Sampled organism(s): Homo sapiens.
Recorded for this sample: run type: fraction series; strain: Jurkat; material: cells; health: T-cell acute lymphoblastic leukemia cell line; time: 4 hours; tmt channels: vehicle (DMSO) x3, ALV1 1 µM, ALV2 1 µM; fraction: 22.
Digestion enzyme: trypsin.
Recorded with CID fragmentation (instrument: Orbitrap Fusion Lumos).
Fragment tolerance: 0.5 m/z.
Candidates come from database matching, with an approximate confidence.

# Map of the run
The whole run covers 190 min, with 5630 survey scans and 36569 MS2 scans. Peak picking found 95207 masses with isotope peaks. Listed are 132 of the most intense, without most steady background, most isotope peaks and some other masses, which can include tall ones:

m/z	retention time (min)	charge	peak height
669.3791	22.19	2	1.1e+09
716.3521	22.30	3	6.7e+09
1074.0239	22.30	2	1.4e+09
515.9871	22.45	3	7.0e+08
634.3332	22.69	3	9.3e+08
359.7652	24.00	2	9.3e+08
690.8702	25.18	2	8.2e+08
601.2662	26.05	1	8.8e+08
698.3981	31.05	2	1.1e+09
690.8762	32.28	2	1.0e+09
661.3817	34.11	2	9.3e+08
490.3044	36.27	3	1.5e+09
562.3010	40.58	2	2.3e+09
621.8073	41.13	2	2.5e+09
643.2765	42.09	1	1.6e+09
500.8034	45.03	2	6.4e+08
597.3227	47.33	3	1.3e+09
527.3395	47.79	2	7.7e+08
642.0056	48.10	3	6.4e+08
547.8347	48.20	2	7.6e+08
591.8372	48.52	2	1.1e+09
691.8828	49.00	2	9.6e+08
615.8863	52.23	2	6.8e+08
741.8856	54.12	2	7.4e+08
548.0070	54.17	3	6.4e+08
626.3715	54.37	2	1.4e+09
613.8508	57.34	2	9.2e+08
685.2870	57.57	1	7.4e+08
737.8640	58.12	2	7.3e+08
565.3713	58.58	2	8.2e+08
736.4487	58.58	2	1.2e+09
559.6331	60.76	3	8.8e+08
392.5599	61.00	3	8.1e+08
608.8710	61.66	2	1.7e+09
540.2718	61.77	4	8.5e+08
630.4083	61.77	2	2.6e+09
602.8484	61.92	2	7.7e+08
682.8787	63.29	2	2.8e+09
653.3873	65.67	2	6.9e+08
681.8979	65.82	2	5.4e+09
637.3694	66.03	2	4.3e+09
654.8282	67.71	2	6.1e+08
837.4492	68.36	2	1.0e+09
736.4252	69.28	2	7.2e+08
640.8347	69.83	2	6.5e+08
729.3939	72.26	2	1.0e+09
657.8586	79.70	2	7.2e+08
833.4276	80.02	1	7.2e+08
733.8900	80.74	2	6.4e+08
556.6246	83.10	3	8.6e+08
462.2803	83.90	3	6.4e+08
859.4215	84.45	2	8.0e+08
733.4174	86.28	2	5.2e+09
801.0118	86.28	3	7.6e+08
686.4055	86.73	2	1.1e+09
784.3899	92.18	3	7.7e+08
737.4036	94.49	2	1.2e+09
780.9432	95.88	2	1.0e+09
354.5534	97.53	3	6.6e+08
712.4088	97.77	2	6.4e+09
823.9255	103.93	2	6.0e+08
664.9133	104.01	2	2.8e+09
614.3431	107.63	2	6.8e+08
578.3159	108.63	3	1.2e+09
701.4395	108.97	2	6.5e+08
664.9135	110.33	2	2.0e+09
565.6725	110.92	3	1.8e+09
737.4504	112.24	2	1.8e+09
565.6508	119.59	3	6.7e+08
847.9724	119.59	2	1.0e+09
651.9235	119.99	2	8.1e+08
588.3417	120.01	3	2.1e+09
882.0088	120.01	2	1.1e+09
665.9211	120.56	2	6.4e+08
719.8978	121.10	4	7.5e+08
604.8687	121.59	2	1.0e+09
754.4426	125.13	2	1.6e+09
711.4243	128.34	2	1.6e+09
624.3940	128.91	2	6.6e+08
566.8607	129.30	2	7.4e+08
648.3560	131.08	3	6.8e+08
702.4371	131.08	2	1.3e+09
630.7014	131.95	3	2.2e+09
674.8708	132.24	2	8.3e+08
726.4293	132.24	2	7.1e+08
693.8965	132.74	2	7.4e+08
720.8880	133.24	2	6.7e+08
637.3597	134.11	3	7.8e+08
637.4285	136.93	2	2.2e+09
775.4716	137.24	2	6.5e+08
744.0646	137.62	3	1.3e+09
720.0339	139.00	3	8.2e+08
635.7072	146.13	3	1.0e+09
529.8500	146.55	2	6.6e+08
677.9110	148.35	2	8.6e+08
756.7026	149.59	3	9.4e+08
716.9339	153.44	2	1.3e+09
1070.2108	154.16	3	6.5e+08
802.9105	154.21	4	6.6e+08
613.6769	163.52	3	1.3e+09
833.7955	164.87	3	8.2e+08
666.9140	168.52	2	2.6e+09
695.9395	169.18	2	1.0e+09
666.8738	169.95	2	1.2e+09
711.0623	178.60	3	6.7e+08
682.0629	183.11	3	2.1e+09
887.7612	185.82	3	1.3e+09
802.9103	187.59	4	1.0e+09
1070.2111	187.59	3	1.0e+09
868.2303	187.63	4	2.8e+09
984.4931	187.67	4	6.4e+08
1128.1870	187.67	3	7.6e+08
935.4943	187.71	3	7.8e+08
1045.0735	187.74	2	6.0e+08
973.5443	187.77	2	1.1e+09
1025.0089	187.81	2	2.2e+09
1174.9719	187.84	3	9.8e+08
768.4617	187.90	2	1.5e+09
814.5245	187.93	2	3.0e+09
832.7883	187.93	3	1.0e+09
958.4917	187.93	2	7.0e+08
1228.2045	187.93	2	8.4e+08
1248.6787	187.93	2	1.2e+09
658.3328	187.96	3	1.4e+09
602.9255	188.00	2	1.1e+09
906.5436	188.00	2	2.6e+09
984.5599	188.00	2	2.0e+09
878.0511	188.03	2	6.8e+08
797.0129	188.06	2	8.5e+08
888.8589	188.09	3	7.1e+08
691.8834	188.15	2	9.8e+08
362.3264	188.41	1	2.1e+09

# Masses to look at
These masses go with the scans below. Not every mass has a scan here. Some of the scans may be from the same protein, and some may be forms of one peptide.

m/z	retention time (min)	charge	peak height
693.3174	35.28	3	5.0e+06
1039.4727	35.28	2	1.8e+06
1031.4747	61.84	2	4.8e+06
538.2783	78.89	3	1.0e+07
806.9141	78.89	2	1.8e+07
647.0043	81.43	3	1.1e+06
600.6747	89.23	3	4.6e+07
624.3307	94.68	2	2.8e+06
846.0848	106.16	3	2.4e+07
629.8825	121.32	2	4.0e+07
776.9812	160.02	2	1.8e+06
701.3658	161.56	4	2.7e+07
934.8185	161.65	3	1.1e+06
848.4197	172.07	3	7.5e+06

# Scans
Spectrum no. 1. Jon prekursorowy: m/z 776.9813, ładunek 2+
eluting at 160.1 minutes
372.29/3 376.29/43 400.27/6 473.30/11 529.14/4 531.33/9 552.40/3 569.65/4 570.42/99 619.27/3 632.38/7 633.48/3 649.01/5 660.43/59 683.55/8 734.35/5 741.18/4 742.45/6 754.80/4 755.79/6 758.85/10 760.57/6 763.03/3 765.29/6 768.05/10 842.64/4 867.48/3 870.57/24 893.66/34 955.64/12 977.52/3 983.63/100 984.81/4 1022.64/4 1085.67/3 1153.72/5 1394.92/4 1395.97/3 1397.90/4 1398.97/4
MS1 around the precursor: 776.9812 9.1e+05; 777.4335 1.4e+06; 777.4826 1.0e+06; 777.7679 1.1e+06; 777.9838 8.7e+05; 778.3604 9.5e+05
Assigned peaks: 376.29 y(1) +K[+229.1629]; 473.30 y(2) +P; 570.42 y(3) +P; 683.55 y(4) +L; 893.66 y(6) +PL; 1022.64 y(7) +E; 1153.72 y(8) +M; 400.27 b(2) +[+229.1629]-GL; 531.33 b(3) +M; 660.43 b(4) +E; 870.57 b(6) +PL; 983.63 b(7) +L; 552.40 y(3)-H2O; 372.29 a(2); 632.38 a(4); 955.64 a(7); 768.05 p-H2O^2+; 984.81 b(7) iso1
Interpretation: [+229.1629]-GLMEPLLPPK[+229.1629]
Probability correct: 99%
Competing matches: none close
Source protein: Glutaminyl-peptide cyclotransferase-like protein (QPCTL, Q9NXS2)

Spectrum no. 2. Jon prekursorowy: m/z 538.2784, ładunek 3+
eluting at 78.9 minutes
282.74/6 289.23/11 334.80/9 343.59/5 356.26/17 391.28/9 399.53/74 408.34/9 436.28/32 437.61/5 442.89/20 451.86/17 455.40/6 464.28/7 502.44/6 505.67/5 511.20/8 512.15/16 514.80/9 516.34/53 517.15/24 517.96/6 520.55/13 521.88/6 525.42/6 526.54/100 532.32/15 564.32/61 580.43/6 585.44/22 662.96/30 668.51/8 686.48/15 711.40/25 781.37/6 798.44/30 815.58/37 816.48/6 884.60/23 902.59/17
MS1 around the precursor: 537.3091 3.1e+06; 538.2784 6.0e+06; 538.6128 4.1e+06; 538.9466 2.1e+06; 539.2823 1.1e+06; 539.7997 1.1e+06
Assigned peaks: 289.23 y(2) +NR; 436.28 y(3) +M[+15.9949]; 564.32 y(4) +Q; 282.74 y(4)^2+; 711.40 y(5) +F; 356.26 y(5)^2+; 798.44 y(6) +S; 464.28 y(7)^2+ +E; 514.80 y(8)^2+ +T; 585.44 b(3) +[+229.1629]-LLE; 686.48 b(4) +T; 815.58 b(5) +E; 408.34 b(5)^2+; 902.59 b(6) +S; 451.86 b(6)^2+; 525.42 b(7)^2+ +F; 662.96 b(9)^2+ +QM[+15.9949]; 781.37 y(6)-NH3; 455.40 y(7)-H2O^2+; 668.51 b(4)-H2O; 884.60 b(6)-H2O; 442.89 b(6)-H2O^2+; 516.34 b(7)-H2O^2+; 580.43 b(8)-H2O^2+; 399.53 b(5)-H2O^2+ or y(6)^2+; 532.32 p-H2O^3+; 816.48 b(5) iso1
Interpretation: [+229.1629]-LLETESFQM[+15.9949]NR
Probability correct: 99%
Competing matches: none close
Source protein: Acetyl-CoA carboxylase 1 (ACACA, Q13085)

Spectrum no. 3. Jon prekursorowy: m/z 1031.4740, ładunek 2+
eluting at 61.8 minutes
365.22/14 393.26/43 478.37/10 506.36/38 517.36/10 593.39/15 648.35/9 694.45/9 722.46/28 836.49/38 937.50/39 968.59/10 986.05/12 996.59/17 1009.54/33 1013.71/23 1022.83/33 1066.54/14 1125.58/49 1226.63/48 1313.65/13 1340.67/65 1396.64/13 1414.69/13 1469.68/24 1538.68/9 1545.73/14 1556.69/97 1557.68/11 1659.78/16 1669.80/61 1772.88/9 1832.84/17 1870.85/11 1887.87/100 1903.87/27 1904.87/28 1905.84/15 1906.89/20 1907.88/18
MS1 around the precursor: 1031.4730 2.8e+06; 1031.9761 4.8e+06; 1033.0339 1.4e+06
Assigned peaks: 517.36 y(4); 648.35 y(5) +M; 937.50 y(8) +TST; 1066.54 y(9) +E; 1340.67 y(11) +NC[+57.0215]; 1469.68 y(12) +E; 1556.69 y(13) +S; 1669.80 y(14) +I; 393.26 b(1) +[+229.1629]-Y; 506.36 b(2) +I; 593.39 b(3) +S; 722.46 b(4) +E; 996.59 b(6) +NC[+57.0215]; 1125.58 b(7) +E; 1313.65 b(9) +TS; 1414.69 b(10) +T; 1545.73 b(11) +M; 1659.78 b(12) +N; 1772.88 b(13) +I; 1887.87 b(14) +D; 1538.68 y(13)-H2O; 1396.64 b(10)-H2O; 1870.85 b(14)-NH3; 365.22 a(1); 478.37 a(2); 694.45 a(4); 968.59 a(6); 836.49 y(7) or b(5); 1226.63 y(10) or b(8); 1022.83 p-H2O^2+; 1557.68 y(13) iso1
Interpretation: [+229.1629]-YISENC[+57.0215]ETSTMNIDR
Probability correct: 99%
Competing matches: none close
Source protein: Histone-lysine N-methyltransferase EHMT2 (EHMT2, Q96KQ7)

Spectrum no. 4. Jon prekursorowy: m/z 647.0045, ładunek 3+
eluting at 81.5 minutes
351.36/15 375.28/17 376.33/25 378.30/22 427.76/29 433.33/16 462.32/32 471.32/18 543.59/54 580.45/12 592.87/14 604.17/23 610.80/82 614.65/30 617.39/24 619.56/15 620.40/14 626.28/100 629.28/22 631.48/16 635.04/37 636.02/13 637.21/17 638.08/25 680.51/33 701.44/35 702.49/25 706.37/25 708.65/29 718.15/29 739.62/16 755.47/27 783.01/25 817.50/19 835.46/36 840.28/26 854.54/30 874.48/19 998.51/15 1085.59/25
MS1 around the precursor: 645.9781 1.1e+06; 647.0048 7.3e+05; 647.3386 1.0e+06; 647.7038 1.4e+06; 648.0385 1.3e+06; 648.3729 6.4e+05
Assigned peaks: 375.28 y(3) +SLR; 462.32 y(4) +S; 706.37 y(6) +DE; 835.46 y(7) +E; 998.51 y(8) +Y; 1085.59 y(9) +S; 543.59 y(9)^2+; 592.87 y(10)^2+ +V; 755.47 b(5); 854.54 b(6) +V; 471.32 b(7)^2+ +S; 617.39 b(9)^2+ +YE; 739.62 b(11)^2+ +DE; 783.01 b(12)^2+ +S; 817.50 b(13)-H2O^2+ or y(7)-H2O
Interpretation: [+229.1629]-GQQVIVSYEDESSLR
Probability correct: 99%
Competing matches: none close
Source protein: PI-PLC X domain-containing protein 1 (PLCXD1, Q9NUJ7)

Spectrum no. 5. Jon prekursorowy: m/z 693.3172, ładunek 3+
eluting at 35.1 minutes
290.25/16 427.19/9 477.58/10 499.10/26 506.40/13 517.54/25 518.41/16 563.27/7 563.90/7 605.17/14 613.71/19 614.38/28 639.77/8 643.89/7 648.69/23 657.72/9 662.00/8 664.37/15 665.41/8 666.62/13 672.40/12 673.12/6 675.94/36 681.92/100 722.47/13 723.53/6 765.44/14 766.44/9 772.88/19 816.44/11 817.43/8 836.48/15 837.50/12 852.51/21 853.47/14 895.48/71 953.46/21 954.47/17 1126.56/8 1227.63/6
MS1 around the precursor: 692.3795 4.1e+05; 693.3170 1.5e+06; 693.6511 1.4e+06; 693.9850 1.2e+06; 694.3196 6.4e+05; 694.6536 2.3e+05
Compared with scan 3, the neutral mass is about 16.00 Da heavier. Shared peaks include that scan's b(2) and b(4). Shifted by that mass: scan 3's y(5) to 664.37, y(8) to 953.46.
Assigned peaks: 290.25 y(2) +DR; 664.37 y(5) +M[+15.9949]NI; 765.44 y(6) +T; 852.51 y(7) +S; 427.19 y(7)^2+; 953.46 y(8) +T; 477.58 y(8)^2+; 506.40 b(2) +[+229.1629]-YI; 722.47 b(4) +SE; 836.48 b(5) +N; 563.27 b(7)^2+ +C[+57.0215]E; 657.72 b(9)^2+ +TS; 665.41 y(5) iso1; 723.53 b(4) iso1; 766.44 y(6) iso1; 853.47 y(7) iso1
Interpretation: [+229.1629]-YISENC[+57.0215]ETSTM[+15.9949]NIDR
Probability correct: 99%
Competing matches: none close
Source protein: Histone-lysine N-methyltransferase EHMT2 (EHMT2, Q96KQ7)

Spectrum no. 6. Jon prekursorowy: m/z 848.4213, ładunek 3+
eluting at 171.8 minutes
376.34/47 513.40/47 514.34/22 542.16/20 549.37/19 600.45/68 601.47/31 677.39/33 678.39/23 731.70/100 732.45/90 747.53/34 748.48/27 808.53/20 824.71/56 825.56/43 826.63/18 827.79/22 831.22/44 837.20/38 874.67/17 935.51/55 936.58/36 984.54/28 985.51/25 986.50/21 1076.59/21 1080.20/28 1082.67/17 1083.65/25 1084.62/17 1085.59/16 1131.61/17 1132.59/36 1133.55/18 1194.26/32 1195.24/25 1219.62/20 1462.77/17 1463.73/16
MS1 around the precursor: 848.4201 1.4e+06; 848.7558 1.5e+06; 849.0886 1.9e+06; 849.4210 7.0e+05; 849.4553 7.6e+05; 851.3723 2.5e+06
Assigned peaks: 376.34 y(1) +K[+229.1629]; 513.40 y(2) +H; 600.45 y(3) +S; 747.53 y(4) +F; 935.51 y(6) +ST; 1082.67 y(7) +F; 542.16 y(7)^2+; 549.37 b(3) +[+229.1629]-GVY; 677.39 b(4) +Q; 984.54 b(6) +FC[+57.0215]; 1131.61 b(7) +F; 731.70 b(10)^2+ +SNE; 514.34 y(2) iso1; 601.47 y(3) iso1; 936.58 y(6) iso1
Interpretation: [+229.1629]-GVYQFC[+57.0215]FSNEFSTFSHK[+229.1629]
Probability correct: 99%
Competing matches: none close
Source protein: Transmembrane emp24 domain-containing protein 3 (TMED3, Q9Y3Q3)

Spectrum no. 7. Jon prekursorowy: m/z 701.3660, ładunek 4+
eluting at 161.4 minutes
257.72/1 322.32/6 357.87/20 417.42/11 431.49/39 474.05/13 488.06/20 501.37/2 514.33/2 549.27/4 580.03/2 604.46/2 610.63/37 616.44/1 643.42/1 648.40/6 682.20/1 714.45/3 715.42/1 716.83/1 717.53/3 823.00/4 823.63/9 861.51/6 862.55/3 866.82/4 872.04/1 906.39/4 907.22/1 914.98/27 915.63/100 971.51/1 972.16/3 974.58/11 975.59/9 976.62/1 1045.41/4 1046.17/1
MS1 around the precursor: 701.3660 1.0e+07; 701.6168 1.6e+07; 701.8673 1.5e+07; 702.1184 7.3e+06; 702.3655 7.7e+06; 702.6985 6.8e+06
Assigned peaks: 501.37 y(5); 823.00 y(15)^2+; 549.27 y(15)^3+; 866.82 y(16)^2+ +S; 914.98 y(17)^2+ +P; 610.63 y(17)^3+; 648.40 y(18)^3+ +I; 1045.41 y(19)^2+ +F; 514.33 b(2) +[+229.1629]-FH; 643.42 b(3) +E; 322.32 b(3)^2+; 357.87 b(4)^2+ +A; 861.51 b(5) +F; 431.49 b(5)^2+; 974.58 b(6) +I; 488.06 b(6)^2+; 862.55 b(5) iso1; 975.59 b(6) iso1
Interpretation: [+229.1629]-FHEAFIPSPDGDRDIFIDGVVAR
Probability correct: 99%
Competing matches: none close
Source protein: DIS3-like exonuclease 2 (DIS3L2, Q8IYB7)

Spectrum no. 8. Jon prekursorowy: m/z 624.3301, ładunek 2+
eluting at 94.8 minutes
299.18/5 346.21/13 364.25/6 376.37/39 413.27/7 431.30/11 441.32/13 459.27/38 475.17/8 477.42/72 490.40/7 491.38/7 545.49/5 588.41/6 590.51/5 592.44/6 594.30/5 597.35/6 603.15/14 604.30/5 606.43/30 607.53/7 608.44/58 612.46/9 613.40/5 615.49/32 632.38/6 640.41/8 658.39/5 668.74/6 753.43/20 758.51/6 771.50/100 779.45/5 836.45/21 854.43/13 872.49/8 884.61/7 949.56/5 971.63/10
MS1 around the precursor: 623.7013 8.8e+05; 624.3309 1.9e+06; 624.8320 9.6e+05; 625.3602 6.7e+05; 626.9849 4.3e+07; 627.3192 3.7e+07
Assigned peaks: 376.37 y(1) +K[+229.1629]; 477.42 y(2) +T; 608.44 y(3) +M; 771.50 y(4) +Y; 884.61 y(5) +I; 971.63 y(6) +S; 364.25 b(3) +EFS; 640.41 b(5) +IY; 872.49 b(7) +MT; 590.51 y(3)-H2O; 346.21 b(3)-H2O; 459.27 b(4)-H2O; 753.43 b(6)-H2O; 854.43 b(7)-H2O; 612.46 a(5); 615.49 p-H2O^2+
Interpretation: EFSIYMTK[+229.1629]
Probability correct: 99%
Competing matches: none close
Source protein: Aspartate aminotransferase, mitochondrial (GOT2, P00505)

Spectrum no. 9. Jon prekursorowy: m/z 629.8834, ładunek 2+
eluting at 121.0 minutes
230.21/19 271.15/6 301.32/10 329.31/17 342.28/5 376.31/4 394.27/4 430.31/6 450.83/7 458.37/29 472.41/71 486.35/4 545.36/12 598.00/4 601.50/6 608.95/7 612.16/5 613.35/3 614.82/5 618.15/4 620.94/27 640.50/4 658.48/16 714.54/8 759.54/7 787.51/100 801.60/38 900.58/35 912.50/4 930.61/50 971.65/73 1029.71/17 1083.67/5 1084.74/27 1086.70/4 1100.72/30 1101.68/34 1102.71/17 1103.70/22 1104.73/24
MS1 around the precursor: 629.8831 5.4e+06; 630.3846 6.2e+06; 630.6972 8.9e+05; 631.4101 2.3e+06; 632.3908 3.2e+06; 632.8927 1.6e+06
Assigned peaks: 472.41 y(4); 601.50 y(5) +E; 714.54 y(6) +L; 801.60 y(7) +S; 930.61 y(8) +E; 329.31 b(1) +[+229.1629]-V; 458.37 b(2) +E; 545.36 b(3) +S; 658.48 b(4) +L; 787.51 b(5) +E; 900.58 b(6) +L; 971.65 b(7) +A; 1084.74 b(8) +I; 271.15 y(2)-NH3; 342.28 y(3)-NH3; 912.50 y(8)-H2O; 640.50 b(4)-H2O; 301.32 a(1); 430.31 a(2); 759.54 a(5); 620.94 p-H2O^2+
Interpretation: [+229.1629]-VESLELAIR
Probability correct: 99%
Competing matches: none close
Source protein: Paladin (PALD1, Q9ULE6)

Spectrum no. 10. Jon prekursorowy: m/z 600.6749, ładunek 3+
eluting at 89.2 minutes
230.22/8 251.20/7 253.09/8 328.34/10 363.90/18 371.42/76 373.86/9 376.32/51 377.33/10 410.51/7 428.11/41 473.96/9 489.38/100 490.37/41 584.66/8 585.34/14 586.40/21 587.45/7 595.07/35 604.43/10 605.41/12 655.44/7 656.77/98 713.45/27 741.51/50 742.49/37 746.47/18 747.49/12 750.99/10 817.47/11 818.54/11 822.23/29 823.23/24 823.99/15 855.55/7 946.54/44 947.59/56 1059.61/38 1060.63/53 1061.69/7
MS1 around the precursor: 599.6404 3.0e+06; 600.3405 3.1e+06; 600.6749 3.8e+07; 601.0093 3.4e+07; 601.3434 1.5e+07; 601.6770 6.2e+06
Assigned peaks: 376.32 y(1) +K[+229.1629]; 489.38 y(2) +L; 604.43 y(3) +D; 741.51 y(4) +H; 371.42 y(4)^2+; 586.40 b(4); 746.47 b(5) +C[+57.0215]; 373.86 b(5)^2+; 817.47 b(6) +A; 946.54 b(7) +E; 473.96 b(7)^2+; 1059.61 b(8) +L; 656.77 b(10)^2+ +HD; 595.07 p-H2O^3+; 377.33 y(1) iso1; 490.37 y(2) iso1
Interpretation: [+229.1629]-AITAC[+57.0215]AELHDLK[+229.1629]
Probability correct: 99%
Competing matches: none close
Source protein: Paladin (PALD1, Q9ULE6)

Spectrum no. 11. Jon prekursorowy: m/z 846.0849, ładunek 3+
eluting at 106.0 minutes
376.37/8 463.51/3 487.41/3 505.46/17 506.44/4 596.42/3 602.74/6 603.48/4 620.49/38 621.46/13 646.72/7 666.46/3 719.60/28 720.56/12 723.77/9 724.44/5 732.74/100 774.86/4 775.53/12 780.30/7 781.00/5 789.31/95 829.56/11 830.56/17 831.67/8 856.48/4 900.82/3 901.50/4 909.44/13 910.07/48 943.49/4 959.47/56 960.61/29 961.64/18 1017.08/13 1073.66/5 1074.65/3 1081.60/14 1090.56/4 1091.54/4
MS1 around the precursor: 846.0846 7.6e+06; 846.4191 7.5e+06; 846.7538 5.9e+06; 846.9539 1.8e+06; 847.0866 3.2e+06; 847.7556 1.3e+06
Assigned peaks: 376.37 y(1) +K[+229.1629]; 505.46 y(2) +E; 620.49 y(3) +D; 719.60 y(4) +V; 1073.66 y(7) +IIQ; 596.42 b(3) +[+229.1629]-NHD; 856.48 b(5) +EM; 943.49 b(6) +S; 1090.56 b(7) +F; 732.74 b(11)^2+; 789.31 b(12)^2+ +I; 909.44 b(14)^2+ +IQ; 487.41 y(2)-H2O; 829.56 y(5)-H2O; 830.56 y(5)-NH3; 506.44 y(2) iso1; 621.46 y(3) iso1; 720.56 y(4) iso1; 831.67 y(5)-NH3 iso1; 1074.65 y(7) iso1; 1091.54 b(7) iso1
Interpretation: [+229.1629]-NHDEMSFNSGDIIQVDEK[+229.1629]
Probability correct: 99%
Competing matches: none close
Source protein: Intersectin-2 (ITSN2, Q9NZM3)

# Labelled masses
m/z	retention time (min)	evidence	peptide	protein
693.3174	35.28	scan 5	[+229.1629]-YISENC[+57.0215]ETSTM[+15.9949]NIDR	EHMT2
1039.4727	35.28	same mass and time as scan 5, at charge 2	[+229.1629]-YISENC[+57.0215]ETSTM[+15.9949]NIDR	EHMT2
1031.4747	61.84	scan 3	[+229.1629]-YISENC[+57.0215]ETSTMNIDR	EHMT2
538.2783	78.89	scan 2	[+229.1629]-LLETESFQM[+15.9949]NR	ACACA
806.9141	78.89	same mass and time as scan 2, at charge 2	[+229.1629]-LLETESFQM[+15.9949]NR	ACACA
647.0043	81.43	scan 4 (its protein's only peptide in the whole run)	[+229.1629]-GQQVIVSYEDESSLR	PLCXD1 (rests on one peptide)
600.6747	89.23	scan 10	[+229.1629]-AITAC[+57.0215]AELHDLK[+229.1629]	PALD1
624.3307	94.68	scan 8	EFSIYMTK[+229.1629]	GOT2
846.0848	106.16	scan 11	[+229.1629]-NHDEMSFNSGDIIQVDEK[+229.1629]	ITSN2
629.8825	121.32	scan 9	[+229.1629]-VESLELAIR	PALD1
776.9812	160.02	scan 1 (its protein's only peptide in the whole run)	[+229.1629]-GLMEPLLPPK[+229.1629]	QPCTL (rests on one peptide)
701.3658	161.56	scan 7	[+229.1629]-FHEAFIPSPDGDRDIFIDGVVAR	DIS3L2
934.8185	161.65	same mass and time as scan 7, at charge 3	[+229.1629]-FHEAFIPSPDGDRDIFIDGVVAR	DIS3L2
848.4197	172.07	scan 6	[+229.1629]-GVYQFC[+57.0215]FSNEFSTFSHK[+229.1629]	TMED3

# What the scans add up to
- Scans 9 and 10: 2 peptides of Paladin (PALD1, Q9ULE6). These scans cover residues 201-209 and 378-389 of its 856 residues.